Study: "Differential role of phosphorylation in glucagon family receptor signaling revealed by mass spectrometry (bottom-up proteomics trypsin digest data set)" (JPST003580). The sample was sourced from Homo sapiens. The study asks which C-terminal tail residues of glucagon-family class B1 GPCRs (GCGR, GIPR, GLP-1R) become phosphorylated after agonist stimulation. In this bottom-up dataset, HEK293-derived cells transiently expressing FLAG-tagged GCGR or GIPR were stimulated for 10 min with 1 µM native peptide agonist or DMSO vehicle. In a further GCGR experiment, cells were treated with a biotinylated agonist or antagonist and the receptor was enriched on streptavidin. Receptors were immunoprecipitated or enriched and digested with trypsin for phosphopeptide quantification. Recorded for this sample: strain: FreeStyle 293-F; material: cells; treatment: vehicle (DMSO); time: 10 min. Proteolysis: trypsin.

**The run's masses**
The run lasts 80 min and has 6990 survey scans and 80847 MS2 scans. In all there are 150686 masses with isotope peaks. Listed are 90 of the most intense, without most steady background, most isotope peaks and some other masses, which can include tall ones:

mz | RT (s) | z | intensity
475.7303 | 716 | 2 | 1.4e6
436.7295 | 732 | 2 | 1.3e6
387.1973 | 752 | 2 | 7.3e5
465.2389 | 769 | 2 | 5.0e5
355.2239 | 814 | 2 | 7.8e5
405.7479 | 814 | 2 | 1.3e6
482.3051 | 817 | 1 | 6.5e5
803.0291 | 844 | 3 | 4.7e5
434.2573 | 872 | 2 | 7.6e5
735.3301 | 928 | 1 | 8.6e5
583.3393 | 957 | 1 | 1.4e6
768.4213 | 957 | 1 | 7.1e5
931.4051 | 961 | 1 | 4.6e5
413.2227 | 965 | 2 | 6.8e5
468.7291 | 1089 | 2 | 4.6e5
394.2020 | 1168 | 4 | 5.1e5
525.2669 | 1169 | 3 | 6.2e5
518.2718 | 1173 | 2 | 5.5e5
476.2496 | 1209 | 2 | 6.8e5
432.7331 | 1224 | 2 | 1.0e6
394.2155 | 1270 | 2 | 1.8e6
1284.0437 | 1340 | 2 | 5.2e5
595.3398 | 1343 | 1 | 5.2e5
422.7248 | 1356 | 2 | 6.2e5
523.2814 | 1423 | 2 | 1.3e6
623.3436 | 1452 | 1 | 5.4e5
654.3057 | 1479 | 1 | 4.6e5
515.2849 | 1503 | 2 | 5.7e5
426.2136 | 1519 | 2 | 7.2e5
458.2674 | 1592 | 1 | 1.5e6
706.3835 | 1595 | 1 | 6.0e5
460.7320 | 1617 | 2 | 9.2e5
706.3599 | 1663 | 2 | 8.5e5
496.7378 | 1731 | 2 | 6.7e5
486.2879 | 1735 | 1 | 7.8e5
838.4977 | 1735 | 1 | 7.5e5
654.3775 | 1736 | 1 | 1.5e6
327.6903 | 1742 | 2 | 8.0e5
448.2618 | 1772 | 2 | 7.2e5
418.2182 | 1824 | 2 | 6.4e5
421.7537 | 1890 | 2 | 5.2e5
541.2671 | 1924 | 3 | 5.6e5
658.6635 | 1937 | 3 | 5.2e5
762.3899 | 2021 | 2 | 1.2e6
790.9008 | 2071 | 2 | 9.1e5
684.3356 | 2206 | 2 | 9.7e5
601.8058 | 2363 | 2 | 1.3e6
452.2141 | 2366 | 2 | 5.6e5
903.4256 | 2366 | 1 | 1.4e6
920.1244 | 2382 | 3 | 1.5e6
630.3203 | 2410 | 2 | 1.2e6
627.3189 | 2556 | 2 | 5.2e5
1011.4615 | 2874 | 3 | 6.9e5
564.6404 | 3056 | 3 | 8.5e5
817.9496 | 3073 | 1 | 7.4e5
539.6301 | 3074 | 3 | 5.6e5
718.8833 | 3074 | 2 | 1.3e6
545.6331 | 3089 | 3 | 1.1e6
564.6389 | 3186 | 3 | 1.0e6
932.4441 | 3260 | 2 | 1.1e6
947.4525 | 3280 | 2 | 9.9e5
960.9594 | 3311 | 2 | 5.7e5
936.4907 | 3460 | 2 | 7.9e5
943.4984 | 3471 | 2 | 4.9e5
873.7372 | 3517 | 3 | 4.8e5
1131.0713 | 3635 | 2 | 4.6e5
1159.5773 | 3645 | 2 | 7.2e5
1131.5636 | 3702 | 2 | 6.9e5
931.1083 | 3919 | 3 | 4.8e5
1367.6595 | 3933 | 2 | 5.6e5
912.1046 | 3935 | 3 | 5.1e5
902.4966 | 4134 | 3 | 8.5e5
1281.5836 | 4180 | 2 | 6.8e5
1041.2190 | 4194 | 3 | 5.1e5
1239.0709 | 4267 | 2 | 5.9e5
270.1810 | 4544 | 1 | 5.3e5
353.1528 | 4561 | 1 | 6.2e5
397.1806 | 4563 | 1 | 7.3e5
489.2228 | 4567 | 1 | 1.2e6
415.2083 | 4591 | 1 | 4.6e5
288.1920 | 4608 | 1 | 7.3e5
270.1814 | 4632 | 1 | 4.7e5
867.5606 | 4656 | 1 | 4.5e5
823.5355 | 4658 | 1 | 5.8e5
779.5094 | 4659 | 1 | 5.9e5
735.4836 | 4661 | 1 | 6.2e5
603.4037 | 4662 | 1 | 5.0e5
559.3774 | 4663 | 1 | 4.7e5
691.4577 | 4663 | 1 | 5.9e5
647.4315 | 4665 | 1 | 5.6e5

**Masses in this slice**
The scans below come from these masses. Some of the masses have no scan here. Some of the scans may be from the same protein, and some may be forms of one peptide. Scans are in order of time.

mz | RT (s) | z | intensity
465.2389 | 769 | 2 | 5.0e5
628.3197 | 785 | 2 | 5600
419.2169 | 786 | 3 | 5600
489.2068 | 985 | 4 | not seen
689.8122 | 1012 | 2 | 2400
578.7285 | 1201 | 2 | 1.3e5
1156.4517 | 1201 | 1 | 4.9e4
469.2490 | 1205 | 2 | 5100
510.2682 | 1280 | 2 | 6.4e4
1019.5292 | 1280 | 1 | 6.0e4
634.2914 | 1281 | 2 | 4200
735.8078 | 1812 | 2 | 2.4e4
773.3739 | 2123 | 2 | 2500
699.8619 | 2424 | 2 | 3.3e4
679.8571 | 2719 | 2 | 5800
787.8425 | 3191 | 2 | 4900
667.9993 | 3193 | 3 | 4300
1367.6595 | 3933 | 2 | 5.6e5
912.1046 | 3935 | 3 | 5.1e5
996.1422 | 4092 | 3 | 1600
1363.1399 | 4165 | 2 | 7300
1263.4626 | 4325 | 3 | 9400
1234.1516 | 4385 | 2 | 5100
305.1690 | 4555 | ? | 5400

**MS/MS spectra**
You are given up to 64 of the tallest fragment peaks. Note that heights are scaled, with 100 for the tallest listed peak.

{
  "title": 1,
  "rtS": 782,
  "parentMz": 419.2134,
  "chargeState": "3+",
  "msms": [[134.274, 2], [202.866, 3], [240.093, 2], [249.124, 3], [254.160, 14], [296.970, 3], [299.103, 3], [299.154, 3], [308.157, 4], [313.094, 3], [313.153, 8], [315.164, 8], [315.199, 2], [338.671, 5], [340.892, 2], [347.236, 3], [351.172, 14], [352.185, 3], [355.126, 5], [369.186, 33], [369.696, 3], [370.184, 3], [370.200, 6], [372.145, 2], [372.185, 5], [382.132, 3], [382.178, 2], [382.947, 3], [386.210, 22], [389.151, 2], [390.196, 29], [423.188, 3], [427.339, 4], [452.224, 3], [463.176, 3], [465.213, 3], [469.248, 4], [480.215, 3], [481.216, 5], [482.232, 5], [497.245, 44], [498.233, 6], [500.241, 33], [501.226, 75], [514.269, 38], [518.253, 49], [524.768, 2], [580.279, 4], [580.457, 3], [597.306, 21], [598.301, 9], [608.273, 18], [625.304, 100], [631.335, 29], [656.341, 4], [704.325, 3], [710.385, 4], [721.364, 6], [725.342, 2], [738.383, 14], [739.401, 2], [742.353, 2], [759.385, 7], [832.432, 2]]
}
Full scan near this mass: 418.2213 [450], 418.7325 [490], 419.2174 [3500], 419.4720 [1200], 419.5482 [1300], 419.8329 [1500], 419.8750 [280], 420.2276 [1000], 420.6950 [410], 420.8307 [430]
Best hit: RPDQQLQGEGK
Assignment confidence: almost certain, 99%
Protein: SERPINE1 mRNA-binding protein 1 (SERBP1, Q8NC51)
Peak identities: b4++ = 249.124, b2+ = 254.160, b5++ = 313.153, y3-H2O+ = 315.164, b3-H2O+ = 351.172, b3+ = 369.186, b6++ = 369.696, y4-H2O+ = 372.185, y4+ = 390.196, a4+ = 469.248, b4-NH3+ = 480.215, b4+ = 497.245, y5-H2O+ = 500.241, y5-NH3+ = 501.226, y5+ = 518.253, a5+ = 597.306, b5-NH3+ = 608.273, b5+ = 625.304, y6+ = 631.335, a6+ = 710.385, b6-NH3+ = 721.364, b6+ = 738.383, y7+ = 759.385

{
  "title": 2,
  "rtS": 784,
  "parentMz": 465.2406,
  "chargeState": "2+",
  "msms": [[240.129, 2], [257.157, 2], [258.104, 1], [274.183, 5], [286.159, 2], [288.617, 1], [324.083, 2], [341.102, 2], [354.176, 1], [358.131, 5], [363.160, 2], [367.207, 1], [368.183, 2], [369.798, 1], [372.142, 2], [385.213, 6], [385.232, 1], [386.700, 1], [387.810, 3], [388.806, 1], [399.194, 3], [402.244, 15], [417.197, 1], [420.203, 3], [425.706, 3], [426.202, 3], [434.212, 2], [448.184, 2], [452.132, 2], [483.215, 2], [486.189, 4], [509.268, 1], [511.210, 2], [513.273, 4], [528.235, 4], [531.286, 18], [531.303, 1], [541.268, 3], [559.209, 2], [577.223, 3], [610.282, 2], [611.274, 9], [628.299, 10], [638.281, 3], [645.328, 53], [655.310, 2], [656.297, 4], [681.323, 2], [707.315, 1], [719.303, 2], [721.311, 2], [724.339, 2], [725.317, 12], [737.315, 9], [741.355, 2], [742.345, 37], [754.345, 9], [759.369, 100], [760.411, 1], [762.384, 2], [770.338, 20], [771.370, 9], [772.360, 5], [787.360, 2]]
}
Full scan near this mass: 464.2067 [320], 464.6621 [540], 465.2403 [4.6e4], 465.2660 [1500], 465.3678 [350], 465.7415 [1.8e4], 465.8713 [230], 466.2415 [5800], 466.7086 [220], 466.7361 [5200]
Best hit: none found

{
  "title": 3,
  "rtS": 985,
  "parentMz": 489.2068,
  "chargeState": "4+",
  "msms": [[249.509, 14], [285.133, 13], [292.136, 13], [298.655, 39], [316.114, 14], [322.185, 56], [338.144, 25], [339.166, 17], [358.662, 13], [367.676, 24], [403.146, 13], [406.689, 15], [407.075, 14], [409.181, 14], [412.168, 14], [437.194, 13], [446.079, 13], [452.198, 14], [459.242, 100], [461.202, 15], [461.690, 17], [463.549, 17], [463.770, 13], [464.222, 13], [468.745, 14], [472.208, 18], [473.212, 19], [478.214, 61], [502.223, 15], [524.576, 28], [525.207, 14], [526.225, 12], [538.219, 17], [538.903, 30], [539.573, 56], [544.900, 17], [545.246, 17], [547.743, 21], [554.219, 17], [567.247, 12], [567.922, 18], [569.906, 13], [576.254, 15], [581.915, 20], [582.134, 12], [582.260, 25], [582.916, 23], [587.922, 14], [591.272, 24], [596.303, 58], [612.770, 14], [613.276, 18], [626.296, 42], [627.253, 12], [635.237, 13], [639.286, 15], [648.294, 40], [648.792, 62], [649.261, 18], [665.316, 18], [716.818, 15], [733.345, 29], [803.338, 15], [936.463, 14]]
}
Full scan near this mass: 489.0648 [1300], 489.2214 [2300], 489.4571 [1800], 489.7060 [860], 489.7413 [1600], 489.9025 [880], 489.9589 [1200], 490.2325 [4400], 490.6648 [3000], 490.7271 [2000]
Best hit: [Carbamidomethyl]-SEEAHAEDSVMDHHFR
Assignment confidence: less likely, 35%
Protein: SERPINE1 mRNA-binding protein 1 (SERBP1, Q8NC51), if the peptide is right
Peak identities: y4++ = 298.655, y2+ = 322.185, b3+ = 403.146, y3+ = 459.242, y4+ = 596.303

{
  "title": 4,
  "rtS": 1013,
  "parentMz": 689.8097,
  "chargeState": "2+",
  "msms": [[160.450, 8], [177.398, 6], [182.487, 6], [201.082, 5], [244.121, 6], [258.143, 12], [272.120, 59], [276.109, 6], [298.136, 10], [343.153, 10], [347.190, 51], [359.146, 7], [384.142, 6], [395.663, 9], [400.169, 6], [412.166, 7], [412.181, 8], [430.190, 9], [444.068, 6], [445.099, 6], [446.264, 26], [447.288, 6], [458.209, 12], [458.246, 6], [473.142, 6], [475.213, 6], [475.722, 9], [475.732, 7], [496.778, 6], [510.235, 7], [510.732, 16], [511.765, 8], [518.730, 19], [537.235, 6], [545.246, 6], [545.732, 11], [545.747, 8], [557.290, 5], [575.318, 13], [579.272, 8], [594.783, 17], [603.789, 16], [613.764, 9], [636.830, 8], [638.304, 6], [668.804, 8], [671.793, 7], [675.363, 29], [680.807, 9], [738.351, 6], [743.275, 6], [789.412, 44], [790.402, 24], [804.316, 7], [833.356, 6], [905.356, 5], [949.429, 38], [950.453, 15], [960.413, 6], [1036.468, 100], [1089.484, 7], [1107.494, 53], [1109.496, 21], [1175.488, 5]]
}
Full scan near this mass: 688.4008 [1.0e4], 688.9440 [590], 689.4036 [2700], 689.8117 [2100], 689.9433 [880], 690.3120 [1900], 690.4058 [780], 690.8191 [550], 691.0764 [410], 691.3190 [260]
Best hit: GDVASC[Carbamidomethyl]NTQVAEK
Assignment confidence: almost certain, 99%
Protein: Zinc finger CCCH domain-containing protein 11A (ZC3H11A, O75152) (or a close relative)
Peak identities: y2-H2O+ = 258.143, b3+ = 272.120, b4+ = 343.153, y3+ = 347.190, b5-H2O+ = 412.181, b5+ = 430.190, y4+ = 446.264, y8++ = 475.213, y9-NH3++ = 510.235, y9++ = 518.730, y10-H2O++ = 545.246, y10-NH3++ = 545.747, y5-NH3+ = 557.290, y11-H2O++ = 594.783, y11++ = 603.789, y6+ = 675.363, prec-H2O++ = 680.807, y7+ = 789.412, y8+ = 949.429, y9+ = 1036.468, y10-H2O+ = 1089.484, y10+ = 1107.494

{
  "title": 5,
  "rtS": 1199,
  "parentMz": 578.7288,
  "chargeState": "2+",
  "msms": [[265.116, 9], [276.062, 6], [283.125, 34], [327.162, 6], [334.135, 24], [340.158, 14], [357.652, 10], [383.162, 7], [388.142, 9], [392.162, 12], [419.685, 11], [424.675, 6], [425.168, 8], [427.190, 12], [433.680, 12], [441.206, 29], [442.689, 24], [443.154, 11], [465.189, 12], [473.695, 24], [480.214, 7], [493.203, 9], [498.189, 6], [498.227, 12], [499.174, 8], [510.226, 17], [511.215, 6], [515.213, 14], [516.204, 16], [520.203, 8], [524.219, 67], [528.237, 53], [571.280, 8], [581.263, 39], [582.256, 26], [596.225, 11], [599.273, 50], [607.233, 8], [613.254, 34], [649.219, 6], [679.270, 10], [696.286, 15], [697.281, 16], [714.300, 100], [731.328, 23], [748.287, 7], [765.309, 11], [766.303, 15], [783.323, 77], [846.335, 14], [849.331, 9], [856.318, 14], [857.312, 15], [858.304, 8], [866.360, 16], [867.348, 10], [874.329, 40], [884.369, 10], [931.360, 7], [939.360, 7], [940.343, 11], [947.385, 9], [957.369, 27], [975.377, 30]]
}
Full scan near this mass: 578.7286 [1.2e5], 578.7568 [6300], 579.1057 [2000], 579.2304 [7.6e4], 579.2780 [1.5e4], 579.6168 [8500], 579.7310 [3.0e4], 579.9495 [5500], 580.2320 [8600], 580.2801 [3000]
Best hit: TPQNSADC[Carbamidomethyl]TY
Assignment confidence: highly likely, 95%
Peak identities: y2-H2O+ = 265.116, internal DC[Carbamidomethyl] = 276.062, y2+ = 283.125, b3+ = 327.162, internal PQN = 340.158, internal NSAD = 388.142, internal PQNS = 427.190, b4+ = 441.206, y3+ = 443.154, internal PQNSA = 498.227, b5-H2O+ = 510.226, b5-NH3+ = 511.215, b5+ = 528.237, a6+ = 571.280, b6-H2O+ = 581.263, b6+ = 599.273, internal PQNSAD = 613.254, b7-H2O+ = 696.286, b7+ = 714.300, a8+ = 846.335, b8-H2O+ = 856.318, b8+ = 874.329, y8-H2O+ = 940.343, a9+ = 947.385, b9-H2O+ = 957.369, b9+ = 975.377

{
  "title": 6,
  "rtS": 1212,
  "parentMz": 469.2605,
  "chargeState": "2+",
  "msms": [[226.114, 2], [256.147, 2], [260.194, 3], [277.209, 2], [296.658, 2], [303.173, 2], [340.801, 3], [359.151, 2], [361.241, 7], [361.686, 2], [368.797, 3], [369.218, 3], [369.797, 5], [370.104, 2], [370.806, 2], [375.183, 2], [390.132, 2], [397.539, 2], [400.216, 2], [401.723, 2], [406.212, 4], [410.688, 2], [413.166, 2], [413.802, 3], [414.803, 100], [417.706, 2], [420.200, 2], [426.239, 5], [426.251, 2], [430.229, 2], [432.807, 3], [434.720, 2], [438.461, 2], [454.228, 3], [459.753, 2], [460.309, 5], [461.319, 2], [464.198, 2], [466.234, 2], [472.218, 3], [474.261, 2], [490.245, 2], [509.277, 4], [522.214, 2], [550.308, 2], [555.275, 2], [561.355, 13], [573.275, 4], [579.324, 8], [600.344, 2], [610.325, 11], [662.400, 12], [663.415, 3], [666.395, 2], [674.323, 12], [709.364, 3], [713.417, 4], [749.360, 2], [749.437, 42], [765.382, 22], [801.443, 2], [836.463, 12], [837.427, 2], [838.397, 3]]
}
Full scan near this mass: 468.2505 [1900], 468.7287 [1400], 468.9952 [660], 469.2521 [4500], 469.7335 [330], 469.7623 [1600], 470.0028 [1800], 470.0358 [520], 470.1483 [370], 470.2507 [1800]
Best hit: TSSTSLTLK
Assignment confidence: almost certain, 99%
Protein: Nuclear pore complex protein Nup88 (NUP88, Q99567)
Peak identities: y2+ = 260.194, b4-H2O+ = 359.151, y3+ = 361.241, b5+ = 464.198, y5+ = 561.355, y6+ = 662.400, y7+ = 749.437, y8+ = 836.463

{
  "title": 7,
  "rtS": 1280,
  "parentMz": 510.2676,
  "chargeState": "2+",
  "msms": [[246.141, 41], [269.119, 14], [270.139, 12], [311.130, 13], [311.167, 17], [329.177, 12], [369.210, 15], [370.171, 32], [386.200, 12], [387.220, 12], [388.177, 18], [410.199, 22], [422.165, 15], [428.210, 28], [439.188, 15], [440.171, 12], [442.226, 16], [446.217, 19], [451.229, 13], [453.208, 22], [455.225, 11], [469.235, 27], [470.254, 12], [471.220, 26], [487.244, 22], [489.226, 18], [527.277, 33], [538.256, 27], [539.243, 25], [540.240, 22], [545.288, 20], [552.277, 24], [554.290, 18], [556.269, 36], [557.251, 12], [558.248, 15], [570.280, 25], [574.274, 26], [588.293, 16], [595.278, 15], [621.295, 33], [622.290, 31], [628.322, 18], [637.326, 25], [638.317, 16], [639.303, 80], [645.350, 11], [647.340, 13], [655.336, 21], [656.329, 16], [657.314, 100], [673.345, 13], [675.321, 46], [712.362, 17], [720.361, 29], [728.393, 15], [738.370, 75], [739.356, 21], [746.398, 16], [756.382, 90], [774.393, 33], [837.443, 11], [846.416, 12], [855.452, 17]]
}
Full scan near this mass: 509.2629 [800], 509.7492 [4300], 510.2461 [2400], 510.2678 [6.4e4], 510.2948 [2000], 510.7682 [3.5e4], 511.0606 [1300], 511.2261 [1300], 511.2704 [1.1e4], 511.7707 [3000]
Best hit: VTQGTTSVVQ
Assignment confidence: almost certain, 99%
Peak identities: y2+ = 246.141, b3-H2O+ = 311.167, b3+ = 329.177, b4+ = 386.200, internal TSVV = 387.220, internal TQGT = 388.177, b5-H2O+ = 469.235, b5+ = 487.244, b6-H2O+ = 570.280, b6+ = 588.293, b7-H2O+ = 657.314, y7-H2O+ = 673.345, b7+ = 675.321, a8+ = 746.398, b8-H2O+ = 756.382, b8+ = 774.393, b9-H2O+ = 855.452

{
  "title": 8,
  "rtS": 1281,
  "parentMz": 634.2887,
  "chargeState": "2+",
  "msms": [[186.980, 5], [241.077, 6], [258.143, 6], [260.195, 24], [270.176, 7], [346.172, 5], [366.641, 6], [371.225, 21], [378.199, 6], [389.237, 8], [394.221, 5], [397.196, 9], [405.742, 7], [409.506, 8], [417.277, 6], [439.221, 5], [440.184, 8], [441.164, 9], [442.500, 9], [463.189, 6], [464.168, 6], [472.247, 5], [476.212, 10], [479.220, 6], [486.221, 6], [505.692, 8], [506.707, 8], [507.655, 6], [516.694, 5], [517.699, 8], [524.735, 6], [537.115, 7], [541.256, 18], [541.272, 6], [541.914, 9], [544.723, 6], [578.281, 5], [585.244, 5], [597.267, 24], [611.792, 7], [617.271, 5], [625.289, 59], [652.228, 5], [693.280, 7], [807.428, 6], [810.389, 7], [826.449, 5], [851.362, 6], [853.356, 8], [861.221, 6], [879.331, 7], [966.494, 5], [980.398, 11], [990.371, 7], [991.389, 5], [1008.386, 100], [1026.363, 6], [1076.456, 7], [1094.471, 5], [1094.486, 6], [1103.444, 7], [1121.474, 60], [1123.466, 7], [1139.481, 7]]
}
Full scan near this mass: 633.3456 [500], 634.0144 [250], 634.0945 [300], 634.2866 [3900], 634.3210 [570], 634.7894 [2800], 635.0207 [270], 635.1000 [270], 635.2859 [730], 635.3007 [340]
Best hit: [Carbamidomethyl]-EDRYEEEIK
Assignment confidence: more likely than not, 65%
Could also be: E[Carbamidomethyl]DRYEEEIK (less likely, 20%)
Positional isomers that this scan does not fully resolve.
Protein: Tropomyosin alpha-1 chain (TPM1, P09493)
Peak identities, assuming the first: y2+ = 260.195, y3-H2O+ = 371.225, y3+ = 389.237, b6++ = 440.184, y8++ = 541.256, prec-H2O++ = 625.289, y6+ = 810.389, b6+ = 879.331, y7+ = 966.494, b7-H2O+ = 990.371, b7+ = 1008.386, b8-H2O+ = 1103.444, b8+ = 1121.474

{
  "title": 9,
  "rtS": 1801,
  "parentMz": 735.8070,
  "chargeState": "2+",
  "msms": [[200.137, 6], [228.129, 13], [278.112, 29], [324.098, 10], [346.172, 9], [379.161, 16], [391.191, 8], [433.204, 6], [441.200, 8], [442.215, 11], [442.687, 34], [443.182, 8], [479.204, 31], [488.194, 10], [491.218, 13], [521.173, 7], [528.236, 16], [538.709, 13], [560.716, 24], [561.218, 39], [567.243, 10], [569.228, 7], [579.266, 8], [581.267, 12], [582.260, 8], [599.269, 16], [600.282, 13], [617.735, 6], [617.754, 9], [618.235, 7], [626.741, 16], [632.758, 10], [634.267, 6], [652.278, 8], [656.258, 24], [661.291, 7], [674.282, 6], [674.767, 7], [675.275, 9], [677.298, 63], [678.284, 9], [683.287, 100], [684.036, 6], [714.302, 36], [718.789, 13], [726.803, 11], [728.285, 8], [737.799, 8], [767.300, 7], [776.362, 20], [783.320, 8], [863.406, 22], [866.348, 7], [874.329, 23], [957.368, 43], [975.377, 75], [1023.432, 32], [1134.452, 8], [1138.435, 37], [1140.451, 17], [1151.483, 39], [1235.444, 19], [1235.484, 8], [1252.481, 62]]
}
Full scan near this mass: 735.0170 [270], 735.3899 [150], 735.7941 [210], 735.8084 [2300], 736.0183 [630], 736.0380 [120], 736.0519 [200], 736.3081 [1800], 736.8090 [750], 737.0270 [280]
Relative to scan 5, this peptide measures about 314.16 Da heavier. The peaks in common include that scan's b4+, b5+, b6+, b7+, b8+ and b9+.
Best hit: TPQNSADC[Carbamidomethyl]TYNLS
Assignment confidence: almost certain, 98%
Peak identities: internal TYN = 379.161, b4+ = 441.200, y4-NH3+ = 479.204, b5+ = 528.236, y5-H2O+ = 579.266, b6-H2O+ = 581.267, b6+ = 599.269, b7+ = 714.302, prec-H2O++ = 726.803, b8+ = 874.329, b9-H2O+ = 957.368, b9+ = 975.377, b10+ = 1138.435, b11-NH3+ = 1235.444, b11+ = 1252.481

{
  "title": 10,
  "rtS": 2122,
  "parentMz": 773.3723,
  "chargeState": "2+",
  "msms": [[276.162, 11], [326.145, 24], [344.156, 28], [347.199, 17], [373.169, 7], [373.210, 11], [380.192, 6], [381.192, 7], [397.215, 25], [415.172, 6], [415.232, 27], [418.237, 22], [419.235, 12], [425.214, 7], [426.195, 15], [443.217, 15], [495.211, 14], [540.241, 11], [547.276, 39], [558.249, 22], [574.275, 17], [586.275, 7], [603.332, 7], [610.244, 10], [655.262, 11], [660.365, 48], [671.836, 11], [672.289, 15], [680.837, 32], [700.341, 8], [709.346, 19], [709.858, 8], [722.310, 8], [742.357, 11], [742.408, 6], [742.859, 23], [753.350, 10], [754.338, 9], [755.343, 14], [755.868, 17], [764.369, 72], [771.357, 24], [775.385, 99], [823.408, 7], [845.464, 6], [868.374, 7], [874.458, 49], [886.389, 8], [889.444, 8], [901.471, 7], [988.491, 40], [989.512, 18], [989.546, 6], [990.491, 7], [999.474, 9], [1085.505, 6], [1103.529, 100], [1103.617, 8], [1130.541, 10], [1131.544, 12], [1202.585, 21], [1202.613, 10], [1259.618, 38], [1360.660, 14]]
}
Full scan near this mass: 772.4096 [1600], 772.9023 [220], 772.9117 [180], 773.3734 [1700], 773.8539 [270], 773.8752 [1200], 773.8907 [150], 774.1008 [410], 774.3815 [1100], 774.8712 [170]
Best hit: [Carbamidomethyl]-AGTGVDNVDLEAATR
Assignment confidence: about even, 50%
Protein: D-3-phosphoglycerate dehydrogenase (PHGDH, O43175), if the peptide is right
Peak identities: y2+ = 276.162, b4-H2O+ = 326.145, b4+ = 344.156, y3+ = 347.199, internal TGVD = 373.169, y4+ = 418.237, b5-H2O+ = 425.214, b5+ = 443.217, b6-H2O+ = 540.241, y5+ = 547.276, b6+ = 558.249, b7-NH3+ = 655.262, y6+ = 660.365, y13-H2O++ = 671.836, b7+ = 672.289, y13++ = 680.837, y14-H2O++ = 700.341, y14++ = 709.346, b8-H2O+ = 753.350, b8-NH3+ = 754.338, prec-H2O++ = 764.369, b8+ = 771.357, y7+ = 775.385, b9-H2O+ = 868.374, y8+ = 874.458, b9+ = 886.389, y9+ = 988.491, b10+ = 999.474, y10-H2O+ = 1085.505, y10+ = 1103.529, y11+ = 1202.613, y12+ = 1259.618, y13+ = 1360.660

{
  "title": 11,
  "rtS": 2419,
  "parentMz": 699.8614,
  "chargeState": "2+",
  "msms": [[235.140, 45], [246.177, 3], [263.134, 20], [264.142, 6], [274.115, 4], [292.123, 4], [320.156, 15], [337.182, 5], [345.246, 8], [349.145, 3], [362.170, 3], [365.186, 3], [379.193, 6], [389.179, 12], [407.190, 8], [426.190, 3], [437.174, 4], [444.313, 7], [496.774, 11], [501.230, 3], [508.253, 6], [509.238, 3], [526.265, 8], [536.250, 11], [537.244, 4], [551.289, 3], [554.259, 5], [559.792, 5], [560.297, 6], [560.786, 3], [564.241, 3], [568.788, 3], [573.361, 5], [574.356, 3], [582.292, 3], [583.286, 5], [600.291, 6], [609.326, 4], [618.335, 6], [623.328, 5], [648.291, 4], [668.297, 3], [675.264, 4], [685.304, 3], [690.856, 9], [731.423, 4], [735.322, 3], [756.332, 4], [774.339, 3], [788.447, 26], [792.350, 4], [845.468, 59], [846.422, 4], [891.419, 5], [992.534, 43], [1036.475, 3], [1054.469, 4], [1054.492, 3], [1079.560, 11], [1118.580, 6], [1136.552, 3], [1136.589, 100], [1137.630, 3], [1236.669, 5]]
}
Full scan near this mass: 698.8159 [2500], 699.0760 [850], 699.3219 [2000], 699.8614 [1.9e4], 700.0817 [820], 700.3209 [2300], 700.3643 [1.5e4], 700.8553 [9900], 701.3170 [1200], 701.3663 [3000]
Best hit: none found

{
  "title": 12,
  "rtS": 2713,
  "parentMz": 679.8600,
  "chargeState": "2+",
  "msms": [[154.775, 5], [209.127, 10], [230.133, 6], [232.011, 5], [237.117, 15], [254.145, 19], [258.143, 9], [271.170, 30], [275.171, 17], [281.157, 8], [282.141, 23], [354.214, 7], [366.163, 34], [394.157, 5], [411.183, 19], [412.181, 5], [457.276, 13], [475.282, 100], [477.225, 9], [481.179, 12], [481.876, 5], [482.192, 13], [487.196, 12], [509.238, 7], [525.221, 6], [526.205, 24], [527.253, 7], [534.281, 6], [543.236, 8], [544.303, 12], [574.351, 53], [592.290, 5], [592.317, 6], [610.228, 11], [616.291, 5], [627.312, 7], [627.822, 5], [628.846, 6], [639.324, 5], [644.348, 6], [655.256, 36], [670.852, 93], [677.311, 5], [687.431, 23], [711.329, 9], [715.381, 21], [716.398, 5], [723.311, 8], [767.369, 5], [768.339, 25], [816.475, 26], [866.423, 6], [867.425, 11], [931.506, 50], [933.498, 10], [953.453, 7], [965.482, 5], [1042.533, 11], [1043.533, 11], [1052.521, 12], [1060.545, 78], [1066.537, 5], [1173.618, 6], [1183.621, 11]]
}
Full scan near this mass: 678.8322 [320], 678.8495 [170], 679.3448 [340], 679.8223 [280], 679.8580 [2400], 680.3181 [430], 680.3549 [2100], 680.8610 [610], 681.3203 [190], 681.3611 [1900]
Best hit: unassigned

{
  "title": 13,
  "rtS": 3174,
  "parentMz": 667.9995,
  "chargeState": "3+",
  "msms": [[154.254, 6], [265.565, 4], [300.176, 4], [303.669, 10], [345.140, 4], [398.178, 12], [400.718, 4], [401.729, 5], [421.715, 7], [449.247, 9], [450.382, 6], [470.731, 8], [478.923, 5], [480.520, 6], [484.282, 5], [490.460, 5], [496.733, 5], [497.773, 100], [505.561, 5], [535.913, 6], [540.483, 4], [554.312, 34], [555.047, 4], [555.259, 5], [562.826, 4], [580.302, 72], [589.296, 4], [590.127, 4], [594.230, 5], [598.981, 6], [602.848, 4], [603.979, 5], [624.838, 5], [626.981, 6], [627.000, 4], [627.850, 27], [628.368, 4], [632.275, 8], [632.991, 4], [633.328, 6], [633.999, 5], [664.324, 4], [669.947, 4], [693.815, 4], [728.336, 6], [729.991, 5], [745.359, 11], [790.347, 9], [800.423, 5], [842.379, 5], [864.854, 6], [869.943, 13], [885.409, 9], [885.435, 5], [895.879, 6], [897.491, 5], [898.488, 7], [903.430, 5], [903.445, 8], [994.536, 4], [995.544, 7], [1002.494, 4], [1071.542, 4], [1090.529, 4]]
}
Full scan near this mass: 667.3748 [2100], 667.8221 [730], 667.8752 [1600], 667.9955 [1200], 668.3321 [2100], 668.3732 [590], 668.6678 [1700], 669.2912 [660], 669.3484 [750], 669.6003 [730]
Best hit: FREEFEGPPLPPERSSK
Assignment confidence: highly likely, 90%
Protein: BEN domain-containing protein 3 (BEND3, Q5T5X7)
Peak identities: y5++ = 303.669, y7++ = 400.718, b8++ = 496.733, y10++ = 554.312, y5-NH3+ = 589.296, y7+ = 800.423

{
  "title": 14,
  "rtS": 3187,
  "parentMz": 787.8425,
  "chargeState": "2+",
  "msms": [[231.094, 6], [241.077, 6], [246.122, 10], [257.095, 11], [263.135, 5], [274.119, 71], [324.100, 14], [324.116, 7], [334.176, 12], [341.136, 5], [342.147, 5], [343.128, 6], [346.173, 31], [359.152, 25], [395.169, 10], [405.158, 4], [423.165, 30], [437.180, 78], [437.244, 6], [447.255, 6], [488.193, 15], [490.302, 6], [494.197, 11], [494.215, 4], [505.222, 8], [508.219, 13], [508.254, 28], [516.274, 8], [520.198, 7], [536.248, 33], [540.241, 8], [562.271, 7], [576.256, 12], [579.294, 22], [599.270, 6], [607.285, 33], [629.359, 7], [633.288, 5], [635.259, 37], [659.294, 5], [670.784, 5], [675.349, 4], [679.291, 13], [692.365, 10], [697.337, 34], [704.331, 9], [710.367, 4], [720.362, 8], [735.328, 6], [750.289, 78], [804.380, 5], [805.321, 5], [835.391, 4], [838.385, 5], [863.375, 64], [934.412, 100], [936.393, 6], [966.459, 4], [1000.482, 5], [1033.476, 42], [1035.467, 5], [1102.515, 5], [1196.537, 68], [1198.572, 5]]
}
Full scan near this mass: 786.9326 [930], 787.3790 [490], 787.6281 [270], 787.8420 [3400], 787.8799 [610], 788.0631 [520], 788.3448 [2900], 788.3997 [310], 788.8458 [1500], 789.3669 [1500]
Best hit: LC[Carbamidomethyl]YVALDFENEMA
Assignment confidence: almost certain, 99%
Protein: Actin, alpha cardiac muscle 1 (ACTC1, P68032) (or a close relative)
Peak identities: a2+ = 246.122, b2+ = 274.119, internal C[Carbamidomethyl]YV = 423.165, b3+ = 437.180, internal YVAL = 447.255, internal LDFE = 505.222, a4+ = 508.254, internal FENE = 520.198, b4+ = 536.248, b5+ = 607.285, b6+ = 720.362, b7+ = 835.391

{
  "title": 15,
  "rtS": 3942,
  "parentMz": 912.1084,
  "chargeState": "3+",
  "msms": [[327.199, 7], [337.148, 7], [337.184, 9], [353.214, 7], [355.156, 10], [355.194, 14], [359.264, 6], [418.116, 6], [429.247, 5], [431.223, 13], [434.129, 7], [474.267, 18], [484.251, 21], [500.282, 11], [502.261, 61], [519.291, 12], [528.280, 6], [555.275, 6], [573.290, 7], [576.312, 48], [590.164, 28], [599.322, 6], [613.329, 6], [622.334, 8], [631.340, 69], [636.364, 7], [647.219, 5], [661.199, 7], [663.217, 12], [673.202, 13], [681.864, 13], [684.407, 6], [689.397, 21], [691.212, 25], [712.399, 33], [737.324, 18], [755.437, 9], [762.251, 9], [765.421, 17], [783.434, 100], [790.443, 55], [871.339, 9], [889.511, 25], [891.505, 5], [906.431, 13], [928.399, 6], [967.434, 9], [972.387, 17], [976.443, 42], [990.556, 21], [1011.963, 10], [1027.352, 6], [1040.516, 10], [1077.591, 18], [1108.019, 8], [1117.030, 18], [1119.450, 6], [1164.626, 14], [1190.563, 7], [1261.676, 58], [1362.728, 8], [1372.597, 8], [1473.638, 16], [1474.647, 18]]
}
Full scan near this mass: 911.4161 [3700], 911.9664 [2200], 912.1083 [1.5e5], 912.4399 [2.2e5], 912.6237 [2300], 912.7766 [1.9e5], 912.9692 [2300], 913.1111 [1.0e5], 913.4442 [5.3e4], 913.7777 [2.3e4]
Best hit: APSVFPLAPC[Carbamidomethyl]C[Carbamidomethyl]GDTPSSTVTLGC[Carbamidomethyl]LVK
Assignment confidence: almost certain, 99%
Peak identities: a4+ = 327.199, b4-H2O+ = 337.184, b4+ = 355.194, y3+ = 359.264, internal PC[Carbamidomethyl]C[Carbamidomethyl] = 418.116, internal FPLA = 429.247, internal PSVF = 431.223, internal C[Carbamidomethyl]GDT = 434.129, a5+ = 474.267, b5-H2O+ = 484.251, b5+ = 502.261, y4+ = 519.291, internal PSVFP = 528.280, y5+ = 576.312, internal PC[Carbamidomethyl]C[Carbamidomethyl]GD = 590.164, b6+ = 599.322, y12-H2O++ = 622.334, y12++ = 631.340, y13++ = 681.864, a7+ = 684.407, y6+ = 689.397, internal PC[Carbamidomethyl]C[Carbamidomethyl]GDT = 691.212, b7+ = 712.399, a8+ = 755.437, b8-H2O+ = 765.421, b8+ = 783.434, y7+ = 790.443, y8+ = 889.511, prec-NH3+++ = 906.431, y18-H2O++ = 967.434, y18++ = 976.443, y9+ = 990.556, y19++ = 1011.963, b10+ = 1040.516, y10+ = 1077.591, y21-H2O++ = 1108.019, y21++ = 1117.030, y11+ = 1164.626, y22++ = 1190.563, y12+ = 1261.676, y13+ = 1362.728, b13+ = 1372.597, b14+ = 1473.638, b14+ isotope = 1474.647

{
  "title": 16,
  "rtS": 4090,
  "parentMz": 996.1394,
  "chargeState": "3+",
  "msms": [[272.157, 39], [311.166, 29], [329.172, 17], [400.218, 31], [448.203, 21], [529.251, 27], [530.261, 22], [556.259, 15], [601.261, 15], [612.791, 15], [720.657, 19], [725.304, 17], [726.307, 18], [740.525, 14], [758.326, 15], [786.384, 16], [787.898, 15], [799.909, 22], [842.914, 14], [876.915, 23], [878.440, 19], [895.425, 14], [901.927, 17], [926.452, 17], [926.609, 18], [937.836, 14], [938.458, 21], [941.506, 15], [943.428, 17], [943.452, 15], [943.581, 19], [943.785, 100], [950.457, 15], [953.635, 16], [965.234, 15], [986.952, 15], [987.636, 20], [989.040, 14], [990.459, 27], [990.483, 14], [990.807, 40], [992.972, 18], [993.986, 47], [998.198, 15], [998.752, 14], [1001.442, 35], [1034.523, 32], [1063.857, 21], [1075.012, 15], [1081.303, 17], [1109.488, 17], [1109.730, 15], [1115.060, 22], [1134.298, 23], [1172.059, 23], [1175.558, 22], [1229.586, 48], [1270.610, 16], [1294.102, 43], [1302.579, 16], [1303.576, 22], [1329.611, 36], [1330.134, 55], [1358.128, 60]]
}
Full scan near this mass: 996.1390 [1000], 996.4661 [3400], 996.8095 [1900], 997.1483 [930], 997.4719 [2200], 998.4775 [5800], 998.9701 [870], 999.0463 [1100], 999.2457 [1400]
Best hit: SALGAEDNYTLVSHLIATEYLNYEDGK
Assignment confidence: almost certain, 99%
Protein: Methionine--tRNA ligase, cytoplasmic (MARS1, P56192)
Peak identities: b3+ = 272.157, b4-H2O+ = 311.166, b5+ = 400.218, y4+ = 448.203, b6+ = 529.251, y6+ = 725.304, b8+ = 758.326, b15++ = 786.384, b16++ = 842.914, y15++ = 876.915, b17++ = 878.440, y16++ = 926.452, y25+++ = 943.452, prec-NH3+++ = 990.483, y8+ = 1001.442, b20++ = 1075.012, y19++ = 1115.060, y20++ = 1172.059, y21++ = 1229.586, y22++ = 1294.102, y11+ = 1302.579, y11+ isotope = 1303.576, y23++ = 1329.611, y24++ = 1358.128

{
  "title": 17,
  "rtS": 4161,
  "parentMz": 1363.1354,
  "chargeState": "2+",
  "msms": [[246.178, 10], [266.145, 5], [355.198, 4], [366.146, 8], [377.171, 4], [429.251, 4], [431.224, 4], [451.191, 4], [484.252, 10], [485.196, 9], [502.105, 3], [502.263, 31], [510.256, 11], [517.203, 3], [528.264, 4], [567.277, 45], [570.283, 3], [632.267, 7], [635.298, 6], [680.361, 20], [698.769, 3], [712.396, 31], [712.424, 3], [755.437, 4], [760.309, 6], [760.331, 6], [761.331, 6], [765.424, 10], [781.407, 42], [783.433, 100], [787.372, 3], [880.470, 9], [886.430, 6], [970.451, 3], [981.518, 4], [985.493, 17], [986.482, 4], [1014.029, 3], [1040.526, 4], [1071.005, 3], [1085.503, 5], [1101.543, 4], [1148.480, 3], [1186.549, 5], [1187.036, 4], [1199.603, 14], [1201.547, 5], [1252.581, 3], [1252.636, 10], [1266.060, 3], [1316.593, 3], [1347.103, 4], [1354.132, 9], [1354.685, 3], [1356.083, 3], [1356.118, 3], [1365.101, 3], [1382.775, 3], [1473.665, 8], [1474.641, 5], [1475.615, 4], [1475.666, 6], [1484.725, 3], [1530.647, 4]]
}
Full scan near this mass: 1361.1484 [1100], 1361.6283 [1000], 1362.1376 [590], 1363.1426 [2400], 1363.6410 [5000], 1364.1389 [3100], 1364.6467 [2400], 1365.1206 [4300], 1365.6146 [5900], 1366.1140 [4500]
Best hit: unassigned

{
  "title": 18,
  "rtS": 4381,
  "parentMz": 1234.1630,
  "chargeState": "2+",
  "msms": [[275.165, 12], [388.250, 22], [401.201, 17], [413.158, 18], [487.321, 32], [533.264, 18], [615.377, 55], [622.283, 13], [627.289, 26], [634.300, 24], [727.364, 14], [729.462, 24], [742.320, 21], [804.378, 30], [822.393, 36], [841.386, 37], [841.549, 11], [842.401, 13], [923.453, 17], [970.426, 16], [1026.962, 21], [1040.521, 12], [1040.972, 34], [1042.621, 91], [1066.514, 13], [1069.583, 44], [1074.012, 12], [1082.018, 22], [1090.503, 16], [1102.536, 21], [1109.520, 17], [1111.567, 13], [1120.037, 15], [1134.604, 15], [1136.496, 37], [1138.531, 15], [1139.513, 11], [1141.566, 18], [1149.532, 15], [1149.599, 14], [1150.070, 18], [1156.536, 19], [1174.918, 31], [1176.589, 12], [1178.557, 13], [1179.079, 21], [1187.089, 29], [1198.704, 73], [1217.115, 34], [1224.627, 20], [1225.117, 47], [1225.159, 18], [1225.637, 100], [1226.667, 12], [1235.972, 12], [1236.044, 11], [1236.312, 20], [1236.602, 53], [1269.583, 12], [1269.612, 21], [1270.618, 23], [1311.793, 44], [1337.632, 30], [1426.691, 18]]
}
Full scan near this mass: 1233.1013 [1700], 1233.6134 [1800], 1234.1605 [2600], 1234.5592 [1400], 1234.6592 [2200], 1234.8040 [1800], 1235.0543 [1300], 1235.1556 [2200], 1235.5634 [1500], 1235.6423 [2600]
Best hit: ISEPEADVESVLGVSNLLQVLQK
Assignment confidence: almost certain, 99%
Protein: E3 ubiquitin-protein ligase listerin (LTN1, O94822)
Peak identities: y2+ = 275.165, y3+ = 388.250, y4+ = 487.321, y5+ = 615.377, b6+ = 627.289, b7+ = 742.320, b8+ = 841.386, y7+ = 841.549, b9+ = 970.426, y9+ = 1042.621, y20++ = 1069.583, b11-H2O+ = 1138.531, b11+ = 1156.536, y11+ = 1198.704, prec-H2O++ = 1225.159, prec-NH3++ = 1225.637, b12+ = 1269.612, b12+ isotope = 1270.618, y12+ = 1311.793

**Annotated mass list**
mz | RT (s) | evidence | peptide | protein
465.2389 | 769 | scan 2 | no label | -
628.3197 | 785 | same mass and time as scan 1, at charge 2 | RPDQQLQGEGK | SERBP1
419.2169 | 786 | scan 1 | RPDQQLQGEGK | SERBP1
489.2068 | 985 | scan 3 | [Carbamidomethyl]-SEEAHAEDSVMDHHFR (only a guess) | SERBP1, if the peptide is right
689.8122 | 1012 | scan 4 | GDVASC[Carbamidomethyl]NTQVAEK | ZC3H11A (or a close relative)
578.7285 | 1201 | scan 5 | TPQNSADC[Carbamidomethyl]TY | -
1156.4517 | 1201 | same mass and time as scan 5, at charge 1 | TPQNSADC[Carbamidomethyl]TY | -
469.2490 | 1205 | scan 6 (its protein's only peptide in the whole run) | TSSTSLTLK | NUP88 (rests on one peptide)
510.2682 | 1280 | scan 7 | VTQGTTSVVQ | -
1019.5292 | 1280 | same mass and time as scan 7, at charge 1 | VTQGTTSVVQ | -
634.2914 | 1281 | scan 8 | [Carbamidomethyl]-EDRYEEEIK (site uncertain) | TPM1
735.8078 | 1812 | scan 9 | TPQNSADC[Carbamidomethyl]TYNLS | -
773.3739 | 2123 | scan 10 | [Carbamidomethyl]-AGTGVDNVDLEAATR (uncertain) | PHGDH, if the peptide is right
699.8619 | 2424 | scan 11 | no label | -
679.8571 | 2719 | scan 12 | no label | -
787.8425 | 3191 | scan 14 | LC[Carbamidomethyl]YVALDFENEMA | ACTC1 (or a close relative)
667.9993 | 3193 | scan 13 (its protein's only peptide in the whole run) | FREEFEGPPLPPERSSK | BEND3 (rests on one peptide)
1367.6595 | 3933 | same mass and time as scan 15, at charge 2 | APSVFPLAPC[Carbamidomethyl]C[Carbamidomethyl]GDTPSSTVTLGC[Carbamidomethyl]LVK | -
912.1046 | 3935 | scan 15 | APSVFPLAPC[Carbamidomethyl]C[Carbamidomethyl]GDTPSSTVTLGC[Carbamidomethyl]LVK | -
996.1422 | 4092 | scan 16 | SALGAEDNYTLVSHLIATEYLNYEDGK | MARS1
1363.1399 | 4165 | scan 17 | no label | -
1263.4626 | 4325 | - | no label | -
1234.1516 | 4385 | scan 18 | ISEPEADVESVLGVSNLLQVLQK | LTN1
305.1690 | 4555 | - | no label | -